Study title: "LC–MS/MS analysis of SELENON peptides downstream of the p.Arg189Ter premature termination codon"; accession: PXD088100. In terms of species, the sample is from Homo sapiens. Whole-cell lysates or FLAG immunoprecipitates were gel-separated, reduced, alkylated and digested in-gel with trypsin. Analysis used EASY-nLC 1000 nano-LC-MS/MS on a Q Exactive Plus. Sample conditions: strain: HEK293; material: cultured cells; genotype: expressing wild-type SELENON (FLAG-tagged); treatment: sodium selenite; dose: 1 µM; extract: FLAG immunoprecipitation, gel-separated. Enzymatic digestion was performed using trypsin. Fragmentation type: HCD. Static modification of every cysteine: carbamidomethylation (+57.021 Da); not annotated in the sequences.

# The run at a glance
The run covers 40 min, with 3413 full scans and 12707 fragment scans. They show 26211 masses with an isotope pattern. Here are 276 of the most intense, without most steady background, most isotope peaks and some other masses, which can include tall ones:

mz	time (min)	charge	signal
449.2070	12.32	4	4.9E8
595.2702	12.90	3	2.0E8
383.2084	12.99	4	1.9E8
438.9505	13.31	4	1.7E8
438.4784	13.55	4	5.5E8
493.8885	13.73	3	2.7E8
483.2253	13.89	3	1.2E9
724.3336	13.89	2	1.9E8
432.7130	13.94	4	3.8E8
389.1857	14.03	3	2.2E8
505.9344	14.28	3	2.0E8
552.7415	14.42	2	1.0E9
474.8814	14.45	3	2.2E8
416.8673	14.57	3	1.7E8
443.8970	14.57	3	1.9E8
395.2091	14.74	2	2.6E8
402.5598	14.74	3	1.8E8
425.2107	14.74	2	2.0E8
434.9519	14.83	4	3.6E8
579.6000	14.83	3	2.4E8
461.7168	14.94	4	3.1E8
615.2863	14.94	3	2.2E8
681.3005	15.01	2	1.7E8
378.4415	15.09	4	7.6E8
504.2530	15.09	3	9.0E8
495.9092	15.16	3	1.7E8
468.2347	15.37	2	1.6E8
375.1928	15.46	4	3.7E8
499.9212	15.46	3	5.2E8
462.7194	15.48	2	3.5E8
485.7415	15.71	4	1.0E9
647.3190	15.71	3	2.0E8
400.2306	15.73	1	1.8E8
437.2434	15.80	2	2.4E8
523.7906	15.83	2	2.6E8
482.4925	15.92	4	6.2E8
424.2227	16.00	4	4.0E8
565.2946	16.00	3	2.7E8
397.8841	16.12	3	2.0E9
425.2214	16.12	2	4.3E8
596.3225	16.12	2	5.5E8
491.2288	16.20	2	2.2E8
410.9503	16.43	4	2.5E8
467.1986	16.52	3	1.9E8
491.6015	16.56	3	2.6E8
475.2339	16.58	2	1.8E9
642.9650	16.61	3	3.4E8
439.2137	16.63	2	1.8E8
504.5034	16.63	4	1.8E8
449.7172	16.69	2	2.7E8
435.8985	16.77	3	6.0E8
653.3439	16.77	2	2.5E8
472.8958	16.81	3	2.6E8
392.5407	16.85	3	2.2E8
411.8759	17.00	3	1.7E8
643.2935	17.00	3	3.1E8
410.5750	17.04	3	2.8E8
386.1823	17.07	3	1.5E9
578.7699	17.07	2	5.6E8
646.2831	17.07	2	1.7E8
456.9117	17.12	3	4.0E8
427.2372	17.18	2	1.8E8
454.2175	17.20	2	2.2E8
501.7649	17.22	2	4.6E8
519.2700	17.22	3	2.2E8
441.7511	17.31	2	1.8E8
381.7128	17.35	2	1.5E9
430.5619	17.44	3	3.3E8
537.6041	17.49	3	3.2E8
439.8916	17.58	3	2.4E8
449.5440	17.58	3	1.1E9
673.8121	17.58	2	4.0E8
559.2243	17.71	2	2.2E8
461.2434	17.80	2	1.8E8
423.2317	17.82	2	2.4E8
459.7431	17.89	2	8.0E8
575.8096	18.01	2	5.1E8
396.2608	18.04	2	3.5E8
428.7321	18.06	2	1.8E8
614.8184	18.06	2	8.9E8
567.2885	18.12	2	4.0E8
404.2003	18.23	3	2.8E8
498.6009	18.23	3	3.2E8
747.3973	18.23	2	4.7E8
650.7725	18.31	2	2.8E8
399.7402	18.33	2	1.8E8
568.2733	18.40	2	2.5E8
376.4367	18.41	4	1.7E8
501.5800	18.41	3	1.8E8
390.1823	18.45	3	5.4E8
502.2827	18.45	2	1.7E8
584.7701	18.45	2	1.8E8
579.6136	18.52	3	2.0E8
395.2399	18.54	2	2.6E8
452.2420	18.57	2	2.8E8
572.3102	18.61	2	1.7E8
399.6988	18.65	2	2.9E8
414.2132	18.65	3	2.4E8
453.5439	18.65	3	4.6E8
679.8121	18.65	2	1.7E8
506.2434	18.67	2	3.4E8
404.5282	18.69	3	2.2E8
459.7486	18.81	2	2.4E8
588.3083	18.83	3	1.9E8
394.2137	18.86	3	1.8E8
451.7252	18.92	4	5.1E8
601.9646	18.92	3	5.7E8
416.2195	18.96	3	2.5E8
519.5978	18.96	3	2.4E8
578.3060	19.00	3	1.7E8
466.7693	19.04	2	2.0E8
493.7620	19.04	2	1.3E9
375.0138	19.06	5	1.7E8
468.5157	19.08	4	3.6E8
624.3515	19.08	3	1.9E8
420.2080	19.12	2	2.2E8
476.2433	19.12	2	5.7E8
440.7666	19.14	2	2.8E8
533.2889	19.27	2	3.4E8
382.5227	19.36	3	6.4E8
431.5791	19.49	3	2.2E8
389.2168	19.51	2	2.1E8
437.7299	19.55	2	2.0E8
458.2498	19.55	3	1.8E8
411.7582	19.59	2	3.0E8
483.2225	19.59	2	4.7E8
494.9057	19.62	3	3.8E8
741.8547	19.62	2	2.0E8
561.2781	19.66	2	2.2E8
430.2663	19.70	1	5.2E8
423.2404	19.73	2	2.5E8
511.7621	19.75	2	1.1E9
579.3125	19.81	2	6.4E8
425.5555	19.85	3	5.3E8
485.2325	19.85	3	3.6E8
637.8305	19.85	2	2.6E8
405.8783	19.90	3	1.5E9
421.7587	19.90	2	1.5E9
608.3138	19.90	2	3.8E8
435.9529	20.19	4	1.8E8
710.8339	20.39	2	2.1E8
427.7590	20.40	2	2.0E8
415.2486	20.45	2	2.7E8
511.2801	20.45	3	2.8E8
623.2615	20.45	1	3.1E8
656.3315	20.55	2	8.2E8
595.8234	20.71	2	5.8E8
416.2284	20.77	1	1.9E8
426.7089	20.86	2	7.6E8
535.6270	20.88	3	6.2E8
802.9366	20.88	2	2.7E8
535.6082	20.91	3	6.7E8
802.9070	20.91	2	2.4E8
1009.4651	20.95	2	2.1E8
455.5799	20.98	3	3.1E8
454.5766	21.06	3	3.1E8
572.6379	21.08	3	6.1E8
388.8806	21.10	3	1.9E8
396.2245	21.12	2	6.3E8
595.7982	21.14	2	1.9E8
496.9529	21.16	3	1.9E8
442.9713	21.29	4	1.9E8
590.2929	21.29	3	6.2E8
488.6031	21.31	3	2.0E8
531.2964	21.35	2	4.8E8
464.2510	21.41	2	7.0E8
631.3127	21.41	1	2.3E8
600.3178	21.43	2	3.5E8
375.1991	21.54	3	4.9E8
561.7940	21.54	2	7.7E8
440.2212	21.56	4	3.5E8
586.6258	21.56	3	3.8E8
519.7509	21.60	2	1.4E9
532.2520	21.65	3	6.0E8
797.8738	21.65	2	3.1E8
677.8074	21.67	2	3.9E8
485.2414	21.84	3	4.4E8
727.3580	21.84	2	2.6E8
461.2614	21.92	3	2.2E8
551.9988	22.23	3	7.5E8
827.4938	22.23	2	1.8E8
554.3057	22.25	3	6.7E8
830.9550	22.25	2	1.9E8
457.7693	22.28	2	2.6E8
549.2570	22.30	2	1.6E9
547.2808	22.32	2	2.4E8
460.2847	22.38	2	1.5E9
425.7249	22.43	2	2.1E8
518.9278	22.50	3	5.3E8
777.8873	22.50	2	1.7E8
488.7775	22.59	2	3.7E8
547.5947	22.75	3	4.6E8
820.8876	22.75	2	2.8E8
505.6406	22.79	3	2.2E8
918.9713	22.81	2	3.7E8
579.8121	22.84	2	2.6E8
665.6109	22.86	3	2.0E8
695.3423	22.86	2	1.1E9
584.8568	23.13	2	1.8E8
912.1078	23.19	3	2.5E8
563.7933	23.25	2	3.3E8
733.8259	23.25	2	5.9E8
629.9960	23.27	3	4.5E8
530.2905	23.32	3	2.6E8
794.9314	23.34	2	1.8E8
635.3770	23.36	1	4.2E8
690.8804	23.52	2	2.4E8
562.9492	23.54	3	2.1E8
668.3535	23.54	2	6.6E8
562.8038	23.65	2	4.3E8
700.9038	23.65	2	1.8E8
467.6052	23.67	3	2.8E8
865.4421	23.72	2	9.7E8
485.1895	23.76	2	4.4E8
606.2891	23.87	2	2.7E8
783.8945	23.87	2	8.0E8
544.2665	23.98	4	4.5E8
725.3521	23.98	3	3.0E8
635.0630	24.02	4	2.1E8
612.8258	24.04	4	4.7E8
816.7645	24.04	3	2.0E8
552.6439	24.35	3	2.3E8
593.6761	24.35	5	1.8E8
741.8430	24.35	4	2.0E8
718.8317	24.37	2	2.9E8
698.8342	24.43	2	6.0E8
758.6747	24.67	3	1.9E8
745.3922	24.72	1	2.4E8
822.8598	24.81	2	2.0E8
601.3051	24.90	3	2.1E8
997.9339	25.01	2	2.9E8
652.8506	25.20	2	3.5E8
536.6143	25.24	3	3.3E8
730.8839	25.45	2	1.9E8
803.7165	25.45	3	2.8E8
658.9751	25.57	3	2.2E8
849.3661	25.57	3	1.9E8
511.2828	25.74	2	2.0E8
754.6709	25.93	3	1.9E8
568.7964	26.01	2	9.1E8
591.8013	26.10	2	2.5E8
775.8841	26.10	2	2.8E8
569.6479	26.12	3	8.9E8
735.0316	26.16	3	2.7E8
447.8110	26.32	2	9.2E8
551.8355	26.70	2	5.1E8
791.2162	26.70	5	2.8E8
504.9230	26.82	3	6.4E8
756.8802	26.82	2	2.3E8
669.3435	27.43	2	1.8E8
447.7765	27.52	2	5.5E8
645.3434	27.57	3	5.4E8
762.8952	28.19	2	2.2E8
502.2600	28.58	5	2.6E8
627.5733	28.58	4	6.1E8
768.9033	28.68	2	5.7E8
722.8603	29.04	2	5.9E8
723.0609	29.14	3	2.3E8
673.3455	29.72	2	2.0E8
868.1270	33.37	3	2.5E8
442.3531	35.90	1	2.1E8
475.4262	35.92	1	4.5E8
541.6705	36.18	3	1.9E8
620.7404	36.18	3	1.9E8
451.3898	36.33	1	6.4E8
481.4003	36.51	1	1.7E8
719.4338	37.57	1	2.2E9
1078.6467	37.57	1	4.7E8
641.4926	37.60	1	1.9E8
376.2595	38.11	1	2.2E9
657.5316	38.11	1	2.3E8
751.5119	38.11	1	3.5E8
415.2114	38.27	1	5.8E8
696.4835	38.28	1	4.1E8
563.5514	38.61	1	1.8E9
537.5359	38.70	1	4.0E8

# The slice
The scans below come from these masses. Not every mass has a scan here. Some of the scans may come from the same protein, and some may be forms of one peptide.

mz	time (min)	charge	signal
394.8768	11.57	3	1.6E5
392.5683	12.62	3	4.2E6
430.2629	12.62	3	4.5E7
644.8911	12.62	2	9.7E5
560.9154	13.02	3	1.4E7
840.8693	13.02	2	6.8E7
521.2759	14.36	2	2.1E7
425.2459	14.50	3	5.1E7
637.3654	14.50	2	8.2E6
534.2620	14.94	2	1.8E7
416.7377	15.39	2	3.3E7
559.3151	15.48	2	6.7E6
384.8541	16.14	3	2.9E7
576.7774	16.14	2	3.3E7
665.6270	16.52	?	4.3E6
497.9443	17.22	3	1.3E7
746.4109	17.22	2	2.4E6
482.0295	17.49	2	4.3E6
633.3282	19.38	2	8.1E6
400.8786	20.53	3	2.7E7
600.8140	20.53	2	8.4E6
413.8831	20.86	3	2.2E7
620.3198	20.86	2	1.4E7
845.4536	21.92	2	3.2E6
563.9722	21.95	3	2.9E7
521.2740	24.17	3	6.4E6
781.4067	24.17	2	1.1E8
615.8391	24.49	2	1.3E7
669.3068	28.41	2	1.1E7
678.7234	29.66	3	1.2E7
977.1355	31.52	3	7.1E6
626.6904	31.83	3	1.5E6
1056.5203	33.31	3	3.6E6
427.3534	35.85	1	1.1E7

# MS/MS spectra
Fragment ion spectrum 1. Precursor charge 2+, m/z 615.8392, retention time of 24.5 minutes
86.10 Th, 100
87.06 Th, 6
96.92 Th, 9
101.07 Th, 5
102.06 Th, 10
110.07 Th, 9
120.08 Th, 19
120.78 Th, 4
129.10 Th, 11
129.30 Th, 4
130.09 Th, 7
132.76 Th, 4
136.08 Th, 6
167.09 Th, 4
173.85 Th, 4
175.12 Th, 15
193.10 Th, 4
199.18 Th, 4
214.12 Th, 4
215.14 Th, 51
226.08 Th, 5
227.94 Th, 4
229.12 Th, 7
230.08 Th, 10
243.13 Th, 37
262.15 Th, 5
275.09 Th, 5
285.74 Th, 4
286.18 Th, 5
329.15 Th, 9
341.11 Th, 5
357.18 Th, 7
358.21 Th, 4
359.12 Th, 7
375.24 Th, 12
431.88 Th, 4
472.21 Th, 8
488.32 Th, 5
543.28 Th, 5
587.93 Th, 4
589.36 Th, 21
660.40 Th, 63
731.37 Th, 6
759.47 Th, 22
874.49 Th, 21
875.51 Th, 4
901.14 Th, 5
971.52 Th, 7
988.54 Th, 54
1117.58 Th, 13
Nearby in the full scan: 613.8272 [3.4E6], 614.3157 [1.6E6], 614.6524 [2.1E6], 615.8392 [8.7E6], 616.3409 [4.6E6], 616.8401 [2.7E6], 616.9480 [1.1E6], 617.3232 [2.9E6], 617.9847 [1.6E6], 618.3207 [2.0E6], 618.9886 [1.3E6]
Annotation:
y1 +R 175.12
y2 +S 262.15
y3 +L 375.24
y4 +I 488.32
y5 +T 589.36
y6 +A 660.40
y7 +V 759.47
y8 +D 874.49
y9 +N 988.54
y10 +E 1117.58
b2 +IE 243.13
b3 +N 357.18
b4 +D 472.21
y3-NH3 358.21
y5-H2O++ 286.18
y9-NH3 971.52
a2 215.14
int. ND 230.08
int. NDV 329.15
int. END-H2O 341.11
int. END 359.12
immonium L/I 86.10
immonium N 87.06
immonium E 102.06
Proposed peptides: {"IENDVATILSR": 0.99}
Source protein: Actin-binding protein WASF1 (WASF1, Q92558)

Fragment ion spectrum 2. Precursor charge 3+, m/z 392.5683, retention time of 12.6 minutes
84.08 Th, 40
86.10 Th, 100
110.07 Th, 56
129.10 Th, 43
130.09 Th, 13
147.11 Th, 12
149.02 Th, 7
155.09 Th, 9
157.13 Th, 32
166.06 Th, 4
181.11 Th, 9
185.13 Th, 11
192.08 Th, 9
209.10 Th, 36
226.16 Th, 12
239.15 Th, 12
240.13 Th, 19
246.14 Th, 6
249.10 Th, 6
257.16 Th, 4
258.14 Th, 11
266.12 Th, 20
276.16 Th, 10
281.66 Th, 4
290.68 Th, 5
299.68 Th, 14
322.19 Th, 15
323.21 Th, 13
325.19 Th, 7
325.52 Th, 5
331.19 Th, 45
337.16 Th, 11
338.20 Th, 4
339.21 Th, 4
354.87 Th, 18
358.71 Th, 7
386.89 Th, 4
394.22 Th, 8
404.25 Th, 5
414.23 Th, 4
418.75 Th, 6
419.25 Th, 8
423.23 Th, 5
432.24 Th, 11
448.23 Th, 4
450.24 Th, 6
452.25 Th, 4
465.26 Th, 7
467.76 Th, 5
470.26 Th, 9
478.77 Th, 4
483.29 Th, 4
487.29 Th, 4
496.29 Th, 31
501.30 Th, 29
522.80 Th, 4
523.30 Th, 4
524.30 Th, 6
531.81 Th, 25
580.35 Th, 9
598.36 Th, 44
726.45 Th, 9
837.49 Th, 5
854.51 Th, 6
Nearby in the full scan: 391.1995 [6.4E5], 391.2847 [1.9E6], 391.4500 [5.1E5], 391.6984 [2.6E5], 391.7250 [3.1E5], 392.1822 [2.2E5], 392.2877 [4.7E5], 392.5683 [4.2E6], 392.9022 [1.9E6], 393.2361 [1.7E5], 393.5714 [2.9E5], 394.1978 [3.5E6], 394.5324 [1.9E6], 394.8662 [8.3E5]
Annotation:
y1 +K 147.11
y2 +E 276.16
y3 +K 404.25
y4 +P 501.30
y5 +P 598.36
y5++ 299.68
y6 +K 726.45
y7 +Q 854.51
y8++ +H 496.29
y8+++ 331.19
y9++ +A 531.81
y9+++ 354.87
b2 +LA 185.13
b3 +H 322.19
b4 +Q 450.24
b6++ +KP 338.20
y1-H2O 129.10
y1-NH3 130.09
y2-H2O 258.14
y4-H2O 483.29
y5-H2O 580.35
y5-H2O++ 290.68
y7-NH3 837.49
y7-H2O++ 418.75
y7-NH3++ 419.25
y8-H2O++ 487.29
y9-H2O++ 522.80
y9-NH3++ 523.30
b4-H2O 432.24
a2 157.13
parent-NH3+++ 386.89
int. AH-CO 181.11
int. AH 209.10
int. KP 226.16
int. QK 257.16
int. HQ 266.12
int. KPP 323.21
int. HQK 394.22
int. PPKE 452.25
int. AHQK 465.26
immonium K-NH3 84.08
immonium L/I 86.10
immonium H 110.07
Proposed peptides: {"LAHQKPPKEK": 0.99}
Source protein: ATP-dependent 6-phosphofructokinase, liver type (PFKL, P17858)

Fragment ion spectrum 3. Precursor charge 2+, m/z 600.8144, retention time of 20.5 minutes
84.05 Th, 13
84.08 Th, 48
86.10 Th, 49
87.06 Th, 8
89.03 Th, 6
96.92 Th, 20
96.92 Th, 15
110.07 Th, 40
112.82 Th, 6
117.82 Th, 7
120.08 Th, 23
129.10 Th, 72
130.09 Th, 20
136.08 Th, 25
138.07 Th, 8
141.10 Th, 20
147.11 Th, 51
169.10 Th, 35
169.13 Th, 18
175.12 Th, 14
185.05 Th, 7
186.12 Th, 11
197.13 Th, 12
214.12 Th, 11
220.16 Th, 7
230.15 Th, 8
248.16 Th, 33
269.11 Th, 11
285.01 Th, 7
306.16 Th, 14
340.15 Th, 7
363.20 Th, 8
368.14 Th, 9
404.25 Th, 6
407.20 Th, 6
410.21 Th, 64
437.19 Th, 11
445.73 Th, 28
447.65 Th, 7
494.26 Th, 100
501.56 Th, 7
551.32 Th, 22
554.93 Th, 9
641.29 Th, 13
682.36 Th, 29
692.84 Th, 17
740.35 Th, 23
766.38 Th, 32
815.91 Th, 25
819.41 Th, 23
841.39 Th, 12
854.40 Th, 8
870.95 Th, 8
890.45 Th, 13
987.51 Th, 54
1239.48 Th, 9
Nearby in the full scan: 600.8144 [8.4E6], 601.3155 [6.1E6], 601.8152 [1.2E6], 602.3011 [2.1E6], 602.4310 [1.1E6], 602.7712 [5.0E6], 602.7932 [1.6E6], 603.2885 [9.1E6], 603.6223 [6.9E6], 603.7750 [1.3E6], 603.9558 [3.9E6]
Annotation:
y1 +K 147.11
y2 +T 248.16
y4 +GV 404.25
y5 +F 551.32
y6 +M 682.36
y7 +H 819.41
y7++ 410.21
y8 +A 890.45
y8++ 445.73
y9 +P 987.51
y9++ 494.26
b3 +GGV 214.12
b9 854.40
y1-H2O 129.10
y1-NH3 130.09
y2-H2O 230.15
a2 87.06
a3 186.12
int. PA-CO 141.10
int. PA 169.10
int. VP-CO 169.13
int. VP 197.13
int. HM 269.11
int. PAH 306.16
int. PAHM 437.19
int. PAHMFG 641.29
immonium K-NH3 84.08
immonium H 110.07
immonium F 120.08
Proposed peptides: {"GGVPAHMFGVTK": 0.99}
Source protein: Protein ecdysoneless homolog (ECD, O95905)

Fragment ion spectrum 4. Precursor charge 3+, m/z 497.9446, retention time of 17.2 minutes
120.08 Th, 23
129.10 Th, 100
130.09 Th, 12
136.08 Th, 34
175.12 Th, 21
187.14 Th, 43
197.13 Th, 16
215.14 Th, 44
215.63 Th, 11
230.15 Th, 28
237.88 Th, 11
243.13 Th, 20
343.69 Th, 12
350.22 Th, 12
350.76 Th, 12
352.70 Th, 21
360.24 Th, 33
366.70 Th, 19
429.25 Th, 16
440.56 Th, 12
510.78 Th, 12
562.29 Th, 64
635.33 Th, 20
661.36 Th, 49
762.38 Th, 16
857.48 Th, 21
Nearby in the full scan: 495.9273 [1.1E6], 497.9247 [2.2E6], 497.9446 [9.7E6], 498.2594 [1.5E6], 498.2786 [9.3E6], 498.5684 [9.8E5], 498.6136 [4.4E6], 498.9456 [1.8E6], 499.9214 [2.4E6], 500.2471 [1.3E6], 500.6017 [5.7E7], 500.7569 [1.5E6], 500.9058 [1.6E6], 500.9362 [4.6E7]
Annotation:
y1 +R 175.12
y3 +GK 360.24
y5 +SD 562.29
y6 +V 661.36
y8 +PV 857.48
y8++ 429.25
y9++ +Y 510.78
b2 +LE 243.13
b5 +TKY 635.33
b6++ +P 366.70
a2 215.14
int. PV 197.13
int. TK 230.15
immonium Y 136.08
Proposed peptides: {"LETKYPVVSDGKR": 0.99}
Source protein: Procollagen-lysine,2-oxoglutarate 5-dioxygenase 1 (PLOD1, Q02809)

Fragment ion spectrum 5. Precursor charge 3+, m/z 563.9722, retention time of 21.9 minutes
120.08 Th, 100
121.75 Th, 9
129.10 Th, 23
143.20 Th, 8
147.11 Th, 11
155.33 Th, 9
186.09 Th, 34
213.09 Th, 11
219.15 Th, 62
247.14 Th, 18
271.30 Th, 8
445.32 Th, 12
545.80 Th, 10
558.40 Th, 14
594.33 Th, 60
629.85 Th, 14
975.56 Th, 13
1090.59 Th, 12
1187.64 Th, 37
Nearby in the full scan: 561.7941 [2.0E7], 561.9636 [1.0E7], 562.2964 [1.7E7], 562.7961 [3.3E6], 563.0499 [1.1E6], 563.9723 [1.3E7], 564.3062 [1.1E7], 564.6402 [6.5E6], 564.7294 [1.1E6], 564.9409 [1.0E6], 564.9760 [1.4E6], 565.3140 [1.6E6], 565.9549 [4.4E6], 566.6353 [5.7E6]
Annotation:
y1 +K 147.11
y4 +GLK 445.32
y5 +I 558.40
y9 975.56
y10 +D 1090.59
y10++ 545.80
y11 +P 1187.64
y11++ 594.33
y12++ +A 629.85
b2 +VF 247.14
y1-H2O 129.10
a2 219.15
int. AN 186.09
int. PD 213.09
immonium F 120.08
Proposed peptides: {"VFANAPDSACVIGLKK": 0.99}
Source protein: ATP-dependent 6-phosphofructokinase, liver type (PFKL, P17858)

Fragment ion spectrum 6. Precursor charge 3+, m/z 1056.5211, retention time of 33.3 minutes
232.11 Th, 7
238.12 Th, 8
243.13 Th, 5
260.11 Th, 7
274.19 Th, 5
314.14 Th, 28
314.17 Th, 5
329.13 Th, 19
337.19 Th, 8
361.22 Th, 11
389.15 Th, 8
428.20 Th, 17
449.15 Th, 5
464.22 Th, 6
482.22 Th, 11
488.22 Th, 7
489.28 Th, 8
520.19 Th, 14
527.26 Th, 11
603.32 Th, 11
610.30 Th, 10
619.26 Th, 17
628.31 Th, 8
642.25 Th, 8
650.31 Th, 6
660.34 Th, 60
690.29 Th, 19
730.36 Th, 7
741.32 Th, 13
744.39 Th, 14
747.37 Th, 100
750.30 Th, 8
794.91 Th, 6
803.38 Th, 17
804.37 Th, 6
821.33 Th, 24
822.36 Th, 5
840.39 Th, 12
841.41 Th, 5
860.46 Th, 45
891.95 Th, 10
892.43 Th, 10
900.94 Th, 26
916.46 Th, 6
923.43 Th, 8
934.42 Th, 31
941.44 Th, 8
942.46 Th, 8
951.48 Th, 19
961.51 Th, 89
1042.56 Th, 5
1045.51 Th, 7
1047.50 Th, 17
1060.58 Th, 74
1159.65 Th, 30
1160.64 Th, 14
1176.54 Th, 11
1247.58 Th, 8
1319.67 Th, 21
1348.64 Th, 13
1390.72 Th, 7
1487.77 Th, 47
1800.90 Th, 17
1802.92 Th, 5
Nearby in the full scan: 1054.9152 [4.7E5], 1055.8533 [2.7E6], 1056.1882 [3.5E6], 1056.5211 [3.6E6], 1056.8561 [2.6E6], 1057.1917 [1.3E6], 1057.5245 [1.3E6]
Annotation:
y2 +VR 274.19
y3 +S 361.22
y4 +Q 489.28
y5 +N 603.32
y6 +G 660.34
y7 +S 747.37
y8 +L 860.46
y9 +T 961.51
y10 +V 1060.58
y11 +V 1159.65
y12 +C 1319.67
y13 +A 1390.72
y14 +P 1487.77
y14++ 744.39
y15++ +T 794.91
b4 449.15
b5 +A 520.19
b6 +V 619.26
b7 +M 750.30
b8 +A 821.33
b9 +L 934.42
b10 +L 1047.50
b11 +E 1176.54
b12 +A 1247.58
b13 +T 1348.64
y10-H2O 1042.56
int. CV-CO 232.11
int. LE 243.13
int. CV 260.11
int. DTP 314.14
int. LEA 314.17
int. PAC 329.13
int. GMEA 389.15
int. PACV 428.20
int. PACVV 527.26
int. PACVVT 628.31
Proposed peptides: {"MGMEAVMALLEATP[Oxidation]DTPACVVTLSGNQSVR via the M+3 peak": 0.90}
Source protein: ATP-dependent 6-phosphofructokinase, liver type (PFKL, P17858)

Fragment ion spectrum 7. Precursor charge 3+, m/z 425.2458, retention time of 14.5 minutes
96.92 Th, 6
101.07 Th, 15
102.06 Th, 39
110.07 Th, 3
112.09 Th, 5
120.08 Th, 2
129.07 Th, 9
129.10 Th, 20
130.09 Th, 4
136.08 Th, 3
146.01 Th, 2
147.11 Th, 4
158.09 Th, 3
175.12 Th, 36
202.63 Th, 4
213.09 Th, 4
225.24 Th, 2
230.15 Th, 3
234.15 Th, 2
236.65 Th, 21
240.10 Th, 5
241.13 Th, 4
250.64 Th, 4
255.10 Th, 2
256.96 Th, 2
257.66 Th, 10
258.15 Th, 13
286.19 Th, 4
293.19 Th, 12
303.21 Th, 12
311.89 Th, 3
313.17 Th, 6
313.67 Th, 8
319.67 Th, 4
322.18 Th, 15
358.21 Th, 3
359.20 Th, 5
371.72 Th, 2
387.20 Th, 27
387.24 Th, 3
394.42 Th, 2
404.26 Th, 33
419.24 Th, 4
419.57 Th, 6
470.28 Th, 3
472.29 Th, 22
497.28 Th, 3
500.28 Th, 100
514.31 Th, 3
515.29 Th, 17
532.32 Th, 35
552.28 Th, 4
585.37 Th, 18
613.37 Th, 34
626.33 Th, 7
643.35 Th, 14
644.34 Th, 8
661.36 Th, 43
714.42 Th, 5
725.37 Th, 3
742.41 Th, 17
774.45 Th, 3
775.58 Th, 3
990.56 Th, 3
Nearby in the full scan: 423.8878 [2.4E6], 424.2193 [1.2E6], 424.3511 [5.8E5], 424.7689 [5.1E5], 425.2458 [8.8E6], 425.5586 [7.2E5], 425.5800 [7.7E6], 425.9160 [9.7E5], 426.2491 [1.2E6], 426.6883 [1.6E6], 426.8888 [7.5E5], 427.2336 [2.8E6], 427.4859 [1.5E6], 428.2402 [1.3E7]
Annotation:
y1 +R 175.12
y2 +K 303.21
y3 +T 404.26
y3++ 202.63
y4 +Q 532.32
y5 +E 661.36
y6 +I 774.45
b2 +TR 258.15
b3 +E 387.20
b4 +L 500.28
b4++ 250.64
b5 +I 613.37
b6 +E 742.41
y1-NH3 158.09
y2-NH3 286.19
y3-NH3 387.24
y4-H2O 514.31
y4-NH3 515.29
y4-H2O++ 257.66
y5-H2O 643.35
y5-NH3 644.34
y5-H2O++ 322.18
b2-NH3 241.13
a3 359.20
a4 472.29
a5 585.37
a6 714.42
parent-H2O+++ 419.24
parent-NH3+++ 419.57
int. TK 230.15
immonium Q 101.07
immonium E 102.06
immonium R-NH3 112.09
Proposed peptides: {"TRELIEQTKR": 0.99}
Source protein: Thimet oligopeptidase (THOP1, P52888)

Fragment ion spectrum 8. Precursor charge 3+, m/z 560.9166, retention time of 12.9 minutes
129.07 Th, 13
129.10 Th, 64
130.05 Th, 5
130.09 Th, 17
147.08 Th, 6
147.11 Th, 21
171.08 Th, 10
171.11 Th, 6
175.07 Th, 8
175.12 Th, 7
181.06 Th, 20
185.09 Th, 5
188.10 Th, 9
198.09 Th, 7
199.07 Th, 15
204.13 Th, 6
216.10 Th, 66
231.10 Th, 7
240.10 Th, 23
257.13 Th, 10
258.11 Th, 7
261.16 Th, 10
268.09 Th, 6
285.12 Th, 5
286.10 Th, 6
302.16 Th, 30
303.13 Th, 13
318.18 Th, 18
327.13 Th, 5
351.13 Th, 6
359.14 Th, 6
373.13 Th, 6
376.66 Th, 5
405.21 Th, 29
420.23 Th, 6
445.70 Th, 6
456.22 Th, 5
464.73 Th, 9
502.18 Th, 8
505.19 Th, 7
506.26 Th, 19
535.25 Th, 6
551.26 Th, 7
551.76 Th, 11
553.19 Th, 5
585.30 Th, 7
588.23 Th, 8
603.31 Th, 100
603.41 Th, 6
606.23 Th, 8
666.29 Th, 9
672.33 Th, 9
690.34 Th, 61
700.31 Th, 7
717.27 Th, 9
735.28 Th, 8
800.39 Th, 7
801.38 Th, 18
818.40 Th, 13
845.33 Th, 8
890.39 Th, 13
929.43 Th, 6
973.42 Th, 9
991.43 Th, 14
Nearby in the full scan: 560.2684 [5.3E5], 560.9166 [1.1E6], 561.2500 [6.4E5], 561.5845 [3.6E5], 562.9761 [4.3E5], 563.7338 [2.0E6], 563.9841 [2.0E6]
Annotation:
y1 +K 147.11
y2 +G 204.13
y3 +G 261.16
y4 +G 318.18
y5 +S 405.21
y6 +T 506.26
y7 +P 603.31
y7++ 302.16
y8 +S 690.34
y9 +Q 818.40
b2 +SQ 216.10
b3 +S 303.13
b5 +SD 505.19
b6 +T 606.23
b7 +E 735.28
y1-H2O 129.10
y1-NH3 130.09
y7-H2O 585.30
y8-H2O 672.33
y9-H2O 800.39
y9-NH3 801.38
y10-NH3 929.43
y10-H2O++ 464.73
b2-H2O 198.09
b2-NH3 199.07
b3-H2O 285.12
b3-NH3 286.10
b4-NH3 373.13
b6-H2O 588.23
b7-H2O 717.27
b8-H2O 845.33
a2 188.10
int. SS-CO 147.08
int. SS 175.07
int. SP 185.09
int. TE 231.10
int. EQ-H2O 240.10
int. QQ 257.13
int. EQ 258.11
Proposed peptides: {"SQSSDTEQQSPTSGGGK": 0.99}
Source protein: Eukaryotic translation initiation factor 4B (EIF4B, P23588)

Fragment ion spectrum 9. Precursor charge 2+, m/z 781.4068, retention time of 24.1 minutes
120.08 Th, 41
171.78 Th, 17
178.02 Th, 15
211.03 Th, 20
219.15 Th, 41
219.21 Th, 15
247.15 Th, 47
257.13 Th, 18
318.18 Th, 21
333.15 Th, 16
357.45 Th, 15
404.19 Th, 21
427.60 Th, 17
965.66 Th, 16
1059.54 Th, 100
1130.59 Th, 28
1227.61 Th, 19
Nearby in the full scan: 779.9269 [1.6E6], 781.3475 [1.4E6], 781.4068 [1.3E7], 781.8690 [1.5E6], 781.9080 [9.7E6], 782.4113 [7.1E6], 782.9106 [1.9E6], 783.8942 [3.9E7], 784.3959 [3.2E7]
Annotation:
y10 1059.54
y11 +A 1130.59
b2 +VF 247.15
b3 +A 318.18
y12-NH3 1227.61
a2 219.15
int. ANA 257.13
int. FAN 333.15
int. FANA 404.19
immonium F 120.08
Proposed peptides: {"VFANAPDSACVIGLK": 0.90}
Source protein: ATP-dependent 6-phosphofructokinase, liver type (PFKL, P17858)

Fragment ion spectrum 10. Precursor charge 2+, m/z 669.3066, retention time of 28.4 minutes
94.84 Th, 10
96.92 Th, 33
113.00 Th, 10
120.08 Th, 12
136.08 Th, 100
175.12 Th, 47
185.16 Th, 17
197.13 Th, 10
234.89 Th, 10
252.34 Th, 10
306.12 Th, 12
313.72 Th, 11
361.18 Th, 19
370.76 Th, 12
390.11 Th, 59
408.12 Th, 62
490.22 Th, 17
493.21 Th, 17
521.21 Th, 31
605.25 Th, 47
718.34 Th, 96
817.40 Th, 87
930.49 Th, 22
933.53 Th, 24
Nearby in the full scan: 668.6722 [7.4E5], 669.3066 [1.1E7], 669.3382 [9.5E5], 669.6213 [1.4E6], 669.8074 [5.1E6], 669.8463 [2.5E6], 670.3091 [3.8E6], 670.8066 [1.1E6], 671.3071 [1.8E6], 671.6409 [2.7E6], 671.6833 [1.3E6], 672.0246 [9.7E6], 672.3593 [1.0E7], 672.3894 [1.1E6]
Annotation: no ion series assigned
Proposed peptides: not identified

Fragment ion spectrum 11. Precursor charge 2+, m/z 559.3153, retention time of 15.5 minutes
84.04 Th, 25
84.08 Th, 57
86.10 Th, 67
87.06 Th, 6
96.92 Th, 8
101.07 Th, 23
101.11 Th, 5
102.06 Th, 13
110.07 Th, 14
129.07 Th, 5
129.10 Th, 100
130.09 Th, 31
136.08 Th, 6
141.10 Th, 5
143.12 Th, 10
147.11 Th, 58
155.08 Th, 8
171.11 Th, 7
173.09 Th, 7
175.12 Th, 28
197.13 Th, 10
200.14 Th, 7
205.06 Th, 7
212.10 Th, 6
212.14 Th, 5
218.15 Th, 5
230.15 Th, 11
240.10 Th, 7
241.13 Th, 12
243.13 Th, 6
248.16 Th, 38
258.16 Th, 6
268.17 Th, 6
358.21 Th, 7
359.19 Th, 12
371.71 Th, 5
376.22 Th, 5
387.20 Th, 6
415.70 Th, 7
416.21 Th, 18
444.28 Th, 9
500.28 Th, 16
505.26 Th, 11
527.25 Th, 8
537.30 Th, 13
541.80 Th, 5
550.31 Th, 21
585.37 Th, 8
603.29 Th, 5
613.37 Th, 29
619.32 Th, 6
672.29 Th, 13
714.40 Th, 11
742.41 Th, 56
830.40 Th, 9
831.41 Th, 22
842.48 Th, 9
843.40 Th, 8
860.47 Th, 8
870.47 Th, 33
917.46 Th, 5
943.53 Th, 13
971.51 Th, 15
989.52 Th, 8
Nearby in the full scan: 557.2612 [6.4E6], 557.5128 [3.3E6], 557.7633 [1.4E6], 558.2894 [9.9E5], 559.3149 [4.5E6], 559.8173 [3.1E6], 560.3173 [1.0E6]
Relative to scan 7, the neutral mass is about 156.10 Da lighter. The peaks in common include that scan's b2, b3, b4, b5 and b6. Moved by the same mass: scan 7's y2 to 147.11 (y1 here), y3 to 248.16 (y2 here), y4 to 376.22 (y3 here), y5 to 505.26 (y4 here).
Annotation:
y1 +K 147.11
y2 +T 248.16
y3 +Q 376.22
y4 +E 505.26
y7 +ELI 860.47
b2 +TR 258.16
b3 +E 387.20
b4 +L 500.28
b5 +I 613.37
b6 +E 742.41
b6++ 371.71
b7 +Q 870.47
b8 +T 971.51
y1-H2O 129.10
y1-NH3 130.09
y2-H2O 230.15
y3-H2O 358.21
y3-NH3 359.19
y6-NH3 714.40
b2-NH3 241.13
a5 585.37
a7 842.48
parent-H2O++ 550.31
int. EL 243.13
immonium E-H2O 84.04
immonium K-NH3 84.08
immonium L/I 86.10
immonium Q 101.07
immonium K 101.11
immonium E 102.06
Proposed peptides: {"TRELIEQTK": 0.99}
Source protein: Thimet oligopeptidase (THOP1, P52888)

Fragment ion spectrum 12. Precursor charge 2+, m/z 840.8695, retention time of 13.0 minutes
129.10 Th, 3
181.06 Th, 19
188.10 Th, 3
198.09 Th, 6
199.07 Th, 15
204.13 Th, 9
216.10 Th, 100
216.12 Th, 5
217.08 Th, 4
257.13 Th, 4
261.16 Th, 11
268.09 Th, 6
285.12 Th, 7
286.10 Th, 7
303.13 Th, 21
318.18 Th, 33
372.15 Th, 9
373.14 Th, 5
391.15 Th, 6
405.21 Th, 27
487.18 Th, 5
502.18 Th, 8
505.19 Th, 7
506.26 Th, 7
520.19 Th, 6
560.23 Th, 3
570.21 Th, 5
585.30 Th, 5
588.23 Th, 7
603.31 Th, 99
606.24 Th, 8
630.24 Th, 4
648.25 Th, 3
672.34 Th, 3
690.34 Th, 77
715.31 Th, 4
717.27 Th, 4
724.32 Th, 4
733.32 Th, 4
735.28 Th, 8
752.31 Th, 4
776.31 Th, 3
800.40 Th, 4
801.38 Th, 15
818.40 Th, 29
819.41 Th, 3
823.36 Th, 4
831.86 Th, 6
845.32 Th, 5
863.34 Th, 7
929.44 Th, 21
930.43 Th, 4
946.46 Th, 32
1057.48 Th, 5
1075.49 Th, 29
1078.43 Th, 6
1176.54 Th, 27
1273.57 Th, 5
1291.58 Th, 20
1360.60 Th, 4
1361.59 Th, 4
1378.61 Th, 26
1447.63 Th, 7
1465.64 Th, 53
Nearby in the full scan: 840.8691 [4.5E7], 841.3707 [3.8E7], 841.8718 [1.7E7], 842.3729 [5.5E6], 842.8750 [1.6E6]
The same neutral mass as scan 8, at another charge and at about the same time. Recurring here: that scan's y2, y3, y4, y5, y6, y7, y8 and y9.
Annotation:
y2 +GK 204.13
y3 +G 261.16
y4 +G 318.18
y5 +S 405.21
y6 +T 506.26
y7 +P 603.31
y8 +S 690.34
y9 +Q 818.40
y10 +Q 946.46
y11 +E 1075.49
y12 +T 1176.54
y13 +D 1291.58
y14 +S 1378.61
y15 +S 1465.64
y15++ 733.32
b2 +SQ 216.10
b3 +S 303.13
b5 +SD 505.19
b6 +T 606.24
b7 +E 735.28
b8 +Q 863.34
b10 +QS 1078.43
y1-H2O 129.10
y7-H2O 585.30
y8-H2O 672.34
y9-H2O 800.40
y9-NH3 801.38
y10-NH3 929.44
y11-H2O 1057.48
y13-H2O 1273.57
y14-H2O 1360.60
y14-NH3 1361.59
y15-H2O 1447.63
y15-H2O++ 724.32
b2-H2O 198.09
b2-NH3 199.07
b3-H2O 285.12
b3-NH3 286.10
b4-H2O 372.15
b4-NH3 373.14
b5-H2O 487.18
b6-H2O 588.23
b7-H2O 717.27
a2 188.10
parent-H2O++ 831.86
int. DT 217.08
int. QQ 257.13
int. SSDT 391.15
Proposed peptides: {"SQSSDTEQQSPTSGGGK": 0.99}
Source protein: Eukaryotic translation initiation factor 4B (EIF4B, P23588)

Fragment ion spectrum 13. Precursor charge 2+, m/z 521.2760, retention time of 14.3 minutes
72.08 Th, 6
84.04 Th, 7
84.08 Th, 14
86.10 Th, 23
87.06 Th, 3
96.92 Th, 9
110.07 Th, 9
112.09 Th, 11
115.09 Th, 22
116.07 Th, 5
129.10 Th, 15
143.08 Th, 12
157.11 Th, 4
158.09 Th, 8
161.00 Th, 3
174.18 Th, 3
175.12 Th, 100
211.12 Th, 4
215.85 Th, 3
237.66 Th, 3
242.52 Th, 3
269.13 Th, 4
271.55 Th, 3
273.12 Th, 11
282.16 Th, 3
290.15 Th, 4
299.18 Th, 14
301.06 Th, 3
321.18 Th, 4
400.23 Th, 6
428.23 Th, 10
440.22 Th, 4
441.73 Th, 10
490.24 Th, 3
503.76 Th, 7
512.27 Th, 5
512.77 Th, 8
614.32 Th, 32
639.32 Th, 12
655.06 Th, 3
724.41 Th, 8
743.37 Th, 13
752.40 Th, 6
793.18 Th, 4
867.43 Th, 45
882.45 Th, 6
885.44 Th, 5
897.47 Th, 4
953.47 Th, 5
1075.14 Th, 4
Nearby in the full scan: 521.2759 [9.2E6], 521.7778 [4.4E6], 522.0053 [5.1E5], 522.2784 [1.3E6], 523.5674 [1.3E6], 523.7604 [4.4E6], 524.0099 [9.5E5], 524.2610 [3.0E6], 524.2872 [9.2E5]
Annotation:
y1 +R 175.12
y2 +D 290.15
y5 +PNI 614.32
y6 +E 743.37
b2 +AA 143.08
b3 +R 299.18
b4 +E 428.23
b6 +PN 639.32
b7 +I 752.40
b8 +D 867.43
y1-H2O 157.11
y1-NH3 158.09
y2-NH3 273.12
y7-NH3 882.45
y7-NH3++ 441.73
b3-NH3 282.16
a2 115.09
a4 400.23
a7 724.41
parent-H2O++ 512.27
parent-NH3++ 512.77
immonium E-H2O 84.04
immonium L/I 86.10
immonium N 87.06
immonium R-NH3 112.09
Proposed peptides: {"AAREPNIDR": 0.99}
Source protein: Eukaryotic translation initiation factor 4B (EIF4B, P23588)

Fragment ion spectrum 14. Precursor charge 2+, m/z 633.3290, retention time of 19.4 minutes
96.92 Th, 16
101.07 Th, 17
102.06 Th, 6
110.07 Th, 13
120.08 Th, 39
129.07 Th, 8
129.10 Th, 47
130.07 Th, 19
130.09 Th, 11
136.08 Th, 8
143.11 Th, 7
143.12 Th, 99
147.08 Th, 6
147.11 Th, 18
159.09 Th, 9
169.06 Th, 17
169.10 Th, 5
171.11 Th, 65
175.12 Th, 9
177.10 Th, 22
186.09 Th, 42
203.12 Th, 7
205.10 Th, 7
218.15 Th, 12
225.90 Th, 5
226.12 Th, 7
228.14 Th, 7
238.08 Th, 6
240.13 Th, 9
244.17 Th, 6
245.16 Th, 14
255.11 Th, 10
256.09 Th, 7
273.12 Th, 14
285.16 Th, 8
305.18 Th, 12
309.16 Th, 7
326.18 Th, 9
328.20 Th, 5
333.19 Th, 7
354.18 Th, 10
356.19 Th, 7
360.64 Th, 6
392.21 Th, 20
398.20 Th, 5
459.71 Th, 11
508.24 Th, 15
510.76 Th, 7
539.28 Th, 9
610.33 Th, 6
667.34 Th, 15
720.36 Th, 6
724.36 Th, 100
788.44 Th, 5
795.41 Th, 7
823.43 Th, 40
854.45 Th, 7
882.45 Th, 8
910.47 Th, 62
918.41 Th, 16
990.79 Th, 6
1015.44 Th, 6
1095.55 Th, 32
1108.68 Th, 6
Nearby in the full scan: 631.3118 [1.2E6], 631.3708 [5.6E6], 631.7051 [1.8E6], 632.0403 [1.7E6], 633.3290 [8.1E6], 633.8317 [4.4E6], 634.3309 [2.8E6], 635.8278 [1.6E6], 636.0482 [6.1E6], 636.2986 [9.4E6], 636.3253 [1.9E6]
Annotation:
y1 +K 147.11
y2 +A 218.15
y3 +S 305.18
y4 +S 392.21
y5 +F 539.28
y7 +GA 667.34
y8 +G 724.36
y9 +V 823.43
y10 +S 910.47
y12 +GQ 1095.55
b2 +AV 171.11
b3 +G 228.14
b4 +Q 356.19
y1-H2O 129.10
y1-NH3 130.09
y8-NH3++ 354.18
y11-H2O++ 510.76
a2 143.12
a4 328.20
int. GA 129.07
int. GQ 186.09
int. GQS-H2O 255.11
int. GQS 273.12
int. VGQ 285.16
immonium Q 101.07
immonium F 120.08
Proposed peptides: {"AVGQSVGGAFSSAK": 0.99}
Source protein: Late secretory pathway protein AVL9 homolog (AVL9, Q8NBF6)

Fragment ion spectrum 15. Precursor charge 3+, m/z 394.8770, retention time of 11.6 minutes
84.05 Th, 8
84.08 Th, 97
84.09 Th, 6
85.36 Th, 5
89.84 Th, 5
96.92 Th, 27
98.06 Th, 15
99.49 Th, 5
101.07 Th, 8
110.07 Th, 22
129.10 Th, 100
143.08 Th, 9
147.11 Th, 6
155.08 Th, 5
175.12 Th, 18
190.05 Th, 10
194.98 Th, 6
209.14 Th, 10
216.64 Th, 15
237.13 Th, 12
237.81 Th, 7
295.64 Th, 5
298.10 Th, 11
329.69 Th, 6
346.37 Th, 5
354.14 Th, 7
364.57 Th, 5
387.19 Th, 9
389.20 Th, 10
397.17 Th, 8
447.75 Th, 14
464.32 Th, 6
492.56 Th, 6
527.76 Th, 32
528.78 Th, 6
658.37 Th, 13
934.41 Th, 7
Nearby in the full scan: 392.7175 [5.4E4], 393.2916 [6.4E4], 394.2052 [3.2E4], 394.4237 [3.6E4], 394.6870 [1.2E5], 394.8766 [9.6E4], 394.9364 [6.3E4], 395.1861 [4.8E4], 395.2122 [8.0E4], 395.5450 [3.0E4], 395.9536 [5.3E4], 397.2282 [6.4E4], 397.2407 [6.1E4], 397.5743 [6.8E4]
Annotation:
y1 +R 175.12
y3++ +TR 216.64
y5 +PE 658.37
y5++ 329.69
y7++ +HV 447.75
y8++ +C 527.76
parent-NH3+++ 389.20
int. CHV 397.17
immonium E-H2O 84.05
immonium K-NH3 84.08
immonium H 110.07
Proposed peptides: {"KCHVPETRR": 0.99}
Source protein: Thimet oligopeptidase (THOP1, P52888)

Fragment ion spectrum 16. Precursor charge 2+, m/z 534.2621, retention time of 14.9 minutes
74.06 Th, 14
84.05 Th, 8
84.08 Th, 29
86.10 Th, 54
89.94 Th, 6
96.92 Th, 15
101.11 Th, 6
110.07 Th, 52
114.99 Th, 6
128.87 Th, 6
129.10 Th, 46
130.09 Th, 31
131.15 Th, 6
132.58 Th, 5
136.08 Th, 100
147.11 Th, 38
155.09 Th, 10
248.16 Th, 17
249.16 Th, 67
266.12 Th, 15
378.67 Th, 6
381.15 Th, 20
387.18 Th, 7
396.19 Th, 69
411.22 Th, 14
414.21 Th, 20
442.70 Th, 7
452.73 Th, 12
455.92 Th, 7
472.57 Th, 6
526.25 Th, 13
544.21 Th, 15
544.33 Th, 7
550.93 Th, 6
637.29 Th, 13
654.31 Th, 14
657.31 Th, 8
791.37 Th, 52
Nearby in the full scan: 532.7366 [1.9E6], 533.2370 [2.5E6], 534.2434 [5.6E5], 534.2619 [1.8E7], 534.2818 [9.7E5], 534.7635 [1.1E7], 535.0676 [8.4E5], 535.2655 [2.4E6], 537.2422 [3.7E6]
Annotation:
y1 +K 147.11
y2 +T 248.16
y3 +Y 411.22
y4 +N[Deamidated] 526.25
y5 +Q 654.31
y6 +H 791.37
y6++ 396.19
y7++ +I 452.73
b3 +YIH 414.21
b5 +QN[Deamidated] 657.31
y1-H2O 129.10
y1-NH3 130.09
y5-NH3 637.29
a2 249.16
int. HQ 266.12
int. HQN[Deamidated] 381.15
int. HQN[Deamidated]Y 544.21
immonium T 74.06
immonium Q-NH3 84.05
immonium K-NH3 84.08
immonium L/I 86.10
immonium K 101.11
immonium H 110.07
immonium Y 136.08
Proposed peptides: {"YIHQN[Deamidated]YTK": 0.99}
Source protein: Procollagen-lysine,2-oxoglutarate 5-dioxygenase 1 (PLOD1, Q02809)

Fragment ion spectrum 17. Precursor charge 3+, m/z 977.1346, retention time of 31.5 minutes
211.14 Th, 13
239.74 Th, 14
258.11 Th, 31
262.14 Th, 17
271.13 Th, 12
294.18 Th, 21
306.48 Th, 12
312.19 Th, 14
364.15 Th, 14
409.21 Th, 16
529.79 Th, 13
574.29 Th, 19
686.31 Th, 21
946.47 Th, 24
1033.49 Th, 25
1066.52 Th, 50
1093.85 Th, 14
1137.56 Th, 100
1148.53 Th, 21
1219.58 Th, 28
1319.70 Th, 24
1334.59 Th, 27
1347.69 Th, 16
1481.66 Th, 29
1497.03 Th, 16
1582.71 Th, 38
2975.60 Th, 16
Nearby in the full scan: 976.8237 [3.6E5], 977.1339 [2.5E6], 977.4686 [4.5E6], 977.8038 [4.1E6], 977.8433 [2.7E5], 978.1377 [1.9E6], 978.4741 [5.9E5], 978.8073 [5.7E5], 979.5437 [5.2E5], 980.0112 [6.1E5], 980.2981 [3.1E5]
Annotation:
y2 +DK 262.14
y3 +F 409.21
y5 +NY 686.31
y7 +FL 946.47
y8 +S 1033.49
y9 +D 1148.53
y10 +A 1219.58
y11 +D 1334.59
y12 +F 1481.66
y13 +T 1582.71
b3 +GAE 258.11
b10 1066.52
b11 +A 1137.56
b13 +PI 1347.69
a13 1319.70
int. LP 211.14
int. PIT-H2O 294.18
int. PIT 312.19
int. TFD 364.15
int. PITFD 574.29
Proposed peptides: {"GAELPREPSEAPITFDADSFLNYFDK": 0.99}
Source protein: Protein ecdysoneless homolog (ECD, O95905)

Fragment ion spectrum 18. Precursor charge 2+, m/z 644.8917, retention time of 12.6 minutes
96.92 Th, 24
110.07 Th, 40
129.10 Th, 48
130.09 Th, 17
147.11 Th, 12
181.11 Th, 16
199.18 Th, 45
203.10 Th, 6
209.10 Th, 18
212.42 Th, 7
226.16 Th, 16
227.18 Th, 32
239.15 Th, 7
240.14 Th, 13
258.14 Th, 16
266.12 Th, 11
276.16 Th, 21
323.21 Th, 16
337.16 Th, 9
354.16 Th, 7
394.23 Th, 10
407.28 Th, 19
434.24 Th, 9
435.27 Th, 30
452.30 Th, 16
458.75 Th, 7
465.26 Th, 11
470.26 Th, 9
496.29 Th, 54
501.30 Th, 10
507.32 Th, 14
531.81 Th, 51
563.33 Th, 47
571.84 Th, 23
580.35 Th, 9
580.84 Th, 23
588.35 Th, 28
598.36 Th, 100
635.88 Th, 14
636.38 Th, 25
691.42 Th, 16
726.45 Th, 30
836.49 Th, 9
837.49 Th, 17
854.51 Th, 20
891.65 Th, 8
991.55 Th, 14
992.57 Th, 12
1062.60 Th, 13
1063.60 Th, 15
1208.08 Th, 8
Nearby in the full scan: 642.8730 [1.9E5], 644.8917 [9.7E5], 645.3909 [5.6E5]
Compared with scan 2, this peptide measures about 113.09 Da heavier. The two peak together, so the shorter may have broken off the longer in the ion source. Recurring here: scan 2's y1, y2, y4, y5, y6, y7, y8++ and y9++. Moved by the same mass: that scan's b3 to 435.27 (b4 here), b4 to 563.33 (b5 here).
Annotation:
y1 +K 147.11
y2 +E 276.16
y4 +PK 501.30
y5 +P 598.36
y6 +K 726.45
y7 +Q 854.51
y8++ +H 496.29
y9 +A 1062.60
y9++ 531.81
y10++ +L 588.35
b2 +LL 227.18
b4 +AH 435.27
b5 +Q 563.33
b6 +K 691.42
b9++ +PPK 507.32
b10++ +E 571.84
y1-H2O 129.10
y1-NH3 130.09
y2-H2O 258.14
y5-H2O 580.35
y7-NH3 837.49
a2 199.18
a4 407.28
parent-H2O++ 635.88
parent-NH3++ 636.38
int. AH-CO 181.11
int. AH 209.10
int. KP 226.16
int. HQ 266.12
int. KPP 323.21
int. AHQ 337.16
int. AHQK 465.26
immonium H 110.07
y9 isotope 1063.60
Proposed peptides: {"LLAHQKPPKEK": 0.99}
Source protein: ATP-dependent 6-phosphofructokinase, liver type (PFKL, P17858)

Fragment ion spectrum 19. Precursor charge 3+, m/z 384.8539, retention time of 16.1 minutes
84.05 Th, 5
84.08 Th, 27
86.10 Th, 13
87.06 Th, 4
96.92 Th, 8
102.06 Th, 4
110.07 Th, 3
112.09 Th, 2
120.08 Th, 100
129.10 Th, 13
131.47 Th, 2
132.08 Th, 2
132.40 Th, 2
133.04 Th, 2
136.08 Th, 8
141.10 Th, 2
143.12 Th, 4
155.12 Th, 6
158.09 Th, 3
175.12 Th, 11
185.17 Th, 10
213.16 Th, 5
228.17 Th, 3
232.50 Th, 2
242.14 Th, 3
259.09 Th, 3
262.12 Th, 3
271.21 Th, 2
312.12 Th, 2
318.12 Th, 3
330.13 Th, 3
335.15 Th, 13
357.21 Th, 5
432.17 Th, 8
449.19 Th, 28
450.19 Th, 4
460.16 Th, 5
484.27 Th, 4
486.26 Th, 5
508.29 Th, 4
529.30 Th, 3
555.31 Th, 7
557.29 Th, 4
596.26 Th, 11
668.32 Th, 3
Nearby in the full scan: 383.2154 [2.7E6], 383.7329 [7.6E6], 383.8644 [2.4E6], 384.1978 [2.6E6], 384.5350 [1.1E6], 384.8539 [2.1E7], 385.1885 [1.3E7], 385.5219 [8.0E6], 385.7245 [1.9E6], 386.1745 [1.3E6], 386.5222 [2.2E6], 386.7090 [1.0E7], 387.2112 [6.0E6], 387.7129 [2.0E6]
Annotation:
y1 +R 175.12
y2 +C 335.15
y3 +N 449.19
y4 +F 596.26
b2 +KV 228.17
b3 +E 357.21
b4 +E 486.26
b5 +A 557.29
y1-NH3 158.09
y2-NH3 318.12
y3-NH3 432.17
a5 529.30
int. EE 259.09
int. FN 262.12
int. EEA-H2O 312.12
int. EEA 330.13
immonium E-H2O 84.05
immonium K-NH3 84.08
immonium N 87.06
immonium E 102.06
immonium R-NH3 112.09
immonium F 120.08
immonium C(cam) 133.04
Proposed peptides: {"KVEEAFNCR": 0.99}
Source protein: Thimet oligopeptidase (THOP1, P52888)

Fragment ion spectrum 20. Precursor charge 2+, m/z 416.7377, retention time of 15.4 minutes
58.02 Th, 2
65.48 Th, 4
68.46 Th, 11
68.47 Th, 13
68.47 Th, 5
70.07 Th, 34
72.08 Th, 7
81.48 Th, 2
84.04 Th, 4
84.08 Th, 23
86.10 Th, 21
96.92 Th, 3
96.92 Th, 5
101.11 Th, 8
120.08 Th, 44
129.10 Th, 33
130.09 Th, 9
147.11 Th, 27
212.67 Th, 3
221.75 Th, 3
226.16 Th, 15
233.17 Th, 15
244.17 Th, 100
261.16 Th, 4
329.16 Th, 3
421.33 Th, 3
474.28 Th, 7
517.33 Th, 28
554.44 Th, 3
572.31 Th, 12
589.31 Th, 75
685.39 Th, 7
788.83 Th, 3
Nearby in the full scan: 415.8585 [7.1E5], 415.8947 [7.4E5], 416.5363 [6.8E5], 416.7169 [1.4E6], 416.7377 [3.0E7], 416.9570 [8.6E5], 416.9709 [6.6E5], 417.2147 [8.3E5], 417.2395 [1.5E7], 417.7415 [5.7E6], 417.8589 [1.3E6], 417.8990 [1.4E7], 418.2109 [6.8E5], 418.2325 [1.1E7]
Annotation:
y1 +K 147.11
y2 +P 244.17
y5 +GRD 572.31
y6 +L 685.39
b2 +FL 261.16
b4 +GR 474.28
b5 +D 589.31
y1-H2O 129.10
y1-NH3 130.09
y2-H2O 226.16
a2 233.17
int. GRD 329.16
immonium P 70.07
immonium K-NH3 84.08
immonium L/I 86.10
immonium K 101.11
immonium F 120.08
Proposed peptides: {"FLGRDPK": 0.99}
Source protein: Thimet oligopeptidase (THOP1, P52888)

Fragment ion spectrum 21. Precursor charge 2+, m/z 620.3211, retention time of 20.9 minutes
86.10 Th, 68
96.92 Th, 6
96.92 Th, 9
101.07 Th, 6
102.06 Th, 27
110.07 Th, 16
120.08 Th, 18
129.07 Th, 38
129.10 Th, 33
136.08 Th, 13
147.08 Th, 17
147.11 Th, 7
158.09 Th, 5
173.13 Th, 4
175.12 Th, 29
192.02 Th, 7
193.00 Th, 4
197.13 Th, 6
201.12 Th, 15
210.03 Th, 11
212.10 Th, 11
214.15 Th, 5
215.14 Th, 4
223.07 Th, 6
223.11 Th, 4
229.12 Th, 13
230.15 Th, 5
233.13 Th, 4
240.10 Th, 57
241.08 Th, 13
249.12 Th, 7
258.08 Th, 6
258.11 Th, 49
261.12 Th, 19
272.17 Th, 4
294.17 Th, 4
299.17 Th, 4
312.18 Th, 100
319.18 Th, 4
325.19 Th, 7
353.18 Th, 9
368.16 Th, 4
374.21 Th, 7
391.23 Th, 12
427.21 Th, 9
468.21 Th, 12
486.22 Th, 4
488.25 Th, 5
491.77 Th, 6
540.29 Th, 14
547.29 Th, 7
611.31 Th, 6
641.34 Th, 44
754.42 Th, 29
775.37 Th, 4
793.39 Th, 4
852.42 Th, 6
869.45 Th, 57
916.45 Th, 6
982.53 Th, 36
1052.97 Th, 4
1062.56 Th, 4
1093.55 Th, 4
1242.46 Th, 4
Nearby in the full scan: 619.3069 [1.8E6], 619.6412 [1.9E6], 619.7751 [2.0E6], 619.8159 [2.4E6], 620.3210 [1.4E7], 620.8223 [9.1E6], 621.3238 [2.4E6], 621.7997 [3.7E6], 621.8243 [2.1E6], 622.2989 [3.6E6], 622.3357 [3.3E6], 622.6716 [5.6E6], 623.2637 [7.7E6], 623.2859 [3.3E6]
Annotation:
y1 +R 175.12
y2 +H 312.18
y3 +D 427.21
y4 +L 540.29
y5 +T 641.34
y6 +I 754.42
y7 +N[Deamidated] 869.45
y8 +I 982.53
y8++ 491.77
b2 +EQ 258.11
b4 +IN[Deamidated] 486.22
y1-NH3 158.09
y7-NH3 852.42
y9-NH3 1093.55
y9-NH3++ 547.29
b2-H2O 240.10
b2-NH3 241.08
b3-H2O 353.18
b4-H2O 468.21
a1 102.06
parent-H2O++ 611.31
int. IT-H2O 197.13
int. IN[Deamidated]-CO 201.12
int. IT 215.14
int. IN[Deamidated] 229.12
immonium L/I 86.10
immonium Q 101.07
immonium H 110.07
Proposed peptides: {"EQIN[Deamidated]ITLDHR": 0.99}
Source protein: Procollagen-lysine,2-oxoglutarate 5-dioxygenase 1 (PLOD1, Q02809)

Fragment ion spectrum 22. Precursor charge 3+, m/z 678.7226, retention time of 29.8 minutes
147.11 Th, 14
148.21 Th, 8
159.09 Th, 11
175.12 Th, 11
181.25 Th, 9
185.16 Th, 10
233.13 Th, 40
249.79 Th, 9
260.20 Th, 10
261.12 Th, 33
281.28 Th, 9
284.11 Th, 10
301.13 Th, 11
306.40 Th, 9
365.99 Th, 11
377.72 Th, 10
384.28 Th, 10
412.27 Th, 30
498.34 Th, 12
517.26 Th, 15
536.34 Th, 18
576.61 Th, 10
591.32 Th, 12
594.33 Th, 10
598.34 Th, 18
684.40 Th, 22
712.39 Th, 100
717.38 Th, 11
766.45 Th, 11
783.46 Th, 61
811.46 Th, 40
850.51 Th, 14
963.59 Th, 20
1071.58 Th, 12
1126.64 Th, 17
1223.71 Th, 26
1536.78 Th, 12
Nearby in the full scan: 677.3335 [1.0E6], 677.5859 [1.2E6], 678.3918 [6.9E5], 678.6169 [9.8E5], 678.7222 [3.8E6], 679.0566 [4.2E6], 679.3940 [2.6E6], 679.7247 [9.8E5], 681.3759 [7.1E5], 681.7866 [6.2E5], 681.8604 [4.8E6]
Annotation:
y1 +K 147.11
y2 +I 260.20
y4 +YL 536.34
y7 +SNI 850.51
y8 +I 963.59
y9 +Y 1126.64
y10 +P 1223.71
b4 412.27
b5 +W 598.34
b6 +N 712.39
b7 +V 811.46
b9 +PY 1071.58
a4 384.28
a6 684.40
int. PY-CO 233.13
int. PY 261.12
int. WN 301.13
immonium W 159.09
Proposed peptides: {"RVGVWNVPYISNIYLIK": 0.99}
Source protein: Procollagen-lysine,2-oxoglutarate 5-dioxygenase 1 (PLOD1, Q02809)

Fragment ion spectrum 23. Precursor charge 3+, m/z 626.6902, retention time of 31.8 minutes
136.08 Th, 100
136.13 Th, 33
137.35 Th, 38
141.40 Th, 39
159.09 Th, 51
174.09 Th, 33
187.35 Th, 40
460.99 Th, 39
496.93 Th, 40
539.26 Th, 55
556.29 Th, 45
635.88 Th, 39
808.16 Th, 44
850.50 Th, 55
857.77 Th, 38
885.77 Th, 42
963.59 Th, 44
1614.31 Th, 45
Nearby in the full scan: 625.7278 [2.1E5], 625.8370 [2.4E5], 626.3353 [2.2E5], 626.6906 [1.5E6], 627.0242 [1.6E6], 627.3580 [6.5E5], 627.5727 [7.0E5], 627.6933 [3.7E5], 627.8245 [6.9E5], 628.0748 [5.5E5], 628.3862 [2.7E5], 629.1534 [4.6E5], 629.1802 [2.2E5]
Against scan 22, the neutral mass is about 156.10 Da lighter. The peaks in common include scan 22's y7 and y8. Moved by the same mass: scan 22's b6 to 556.29 (b5 here).
Annotation:
y7 850.50
y8 +I 963.59
b5 556.29
b5-NH3 539.26
immonium Y 136.08
immonium W 159.09
Proposed peptides: {"VGVWNVPYISNIYLIK": 0.60}
Source protein: Procollagen-lysine,2-oxoglutarate 5-dioxygenase 1 (PLOD1, Q02809), if the peptide is right

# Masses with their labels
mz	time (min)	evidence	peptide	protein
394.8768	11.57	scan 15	KCHVPETRR	THOP1
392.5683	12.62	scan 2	LAHQKPPKEK	PFKL
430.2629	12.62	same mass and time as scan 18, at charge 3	LLAHQKPPKEK	PFKL
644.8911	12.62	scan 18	LLAHQKPPKEK	PFKL
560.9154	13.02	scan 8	SQSSDTEQQSPTSGGGK	EIF4B
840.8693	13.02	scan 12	SQSSDTEQQSPTSGGGK	EIF4B
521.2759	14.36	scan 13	AAREPNIDR	EIF4B
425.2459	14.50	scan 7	TRELIEQTKR	THOP1
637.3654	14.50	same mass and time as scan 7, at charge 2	TRELIEQTKR	THOP1
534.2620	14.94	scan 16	YIHQN[Deamidated]YTK	PLOD1
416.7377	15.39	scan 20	FLGRDPK	THOP1
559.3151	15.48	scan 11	TRELIEQTK	THOP1
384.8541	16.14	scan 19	KVEEAFNCR	THOP1
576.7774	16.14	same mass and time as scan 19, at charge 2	KVEEAFNCR	THOP1
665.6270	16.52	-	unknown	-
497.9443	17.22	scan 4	LETKYPVVSDGKR	PLOD1
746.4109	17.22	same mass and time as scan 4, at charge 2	LETKYPVVSDGKR	PLOD1
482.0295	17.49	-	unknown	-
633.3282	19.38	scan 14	AVGQSVGGAFSSAK	AVL9
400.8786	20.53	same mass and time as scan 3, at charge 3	GGVPAHMFGVTK	ECD
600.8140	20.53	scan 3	GGVPAHMFGVTK	ECD
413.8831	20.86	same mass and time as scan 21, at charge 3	EQIN[Deamidated]ITLDHR	PLOD1
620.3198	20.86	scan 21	EQIN[Deamidated]ITLDHR	PLOD1
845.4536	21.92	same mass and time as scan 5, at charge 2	VFANAPDSACVIGLKK	PFKL
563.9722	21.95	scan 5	VFANAPDSACVIGLKK	PFKL
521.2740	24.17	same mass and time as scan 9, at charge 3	VFANAPDSACVIGLK	PFKL
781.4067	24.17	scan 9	VFANAPDSACVIGLK	PFKL
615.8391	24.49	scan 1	IENDVATILSR	WASF1
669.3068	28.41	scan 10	unknown	-
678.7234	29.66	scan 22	RVGVWNVPYISNIYLIK	PLOD1
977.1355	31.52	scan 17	GAELPREPSEAPITFDADSFLNYFDK	ECD
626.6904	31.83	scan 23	VGVWNVPYISNIYLIK (uncertain)	PLOD1, if the peptide is right
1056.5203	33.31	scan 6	MGMEAVMALLEATP[Oxidation]DTPACVVTLSGNQSVR via the M+3 peak	PFKL
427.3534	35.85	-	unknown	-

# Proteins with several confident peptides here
- Scans 2, 5, 6, 9 and 18: 5 peptides of ATP-dependent 6-phosphofructokinase, liver type (PFKL, P17858). These scans cover residues 316-345, 387-397 and 699-714 of its 780 residues.
- Scans 3 and 17: 2 peptides of Protein ecdysoneless homolog (ECD, O95905). These scans cover residues 69-80 and 469-494 of its 644 residues.
- Scans 4, 16, 21 and 22: 4 peptides of Procollagen-lysine,2-oxoglutarate 5-dioxygenase 1 (PLOD1, Q02809). These scans cover residues 138-150, 194-203, 442-458 and 534-541 of its 727 residues. Scan 23 may belong here too.
- Scans 7, 11, 15, 19 and 20: 5 peptides of Thimet oligopeptidase (THOP1, P52888). These scans cover residues 37-46, 230-247 and 661-667 of its 689 residues.
- Scans 8, 12 and 13: 2 peptides of Eukaryotic translation initiation factor 4B (EIF4B, P23588). These scans cover residues 79-87 and 495-511 of its 611 residues.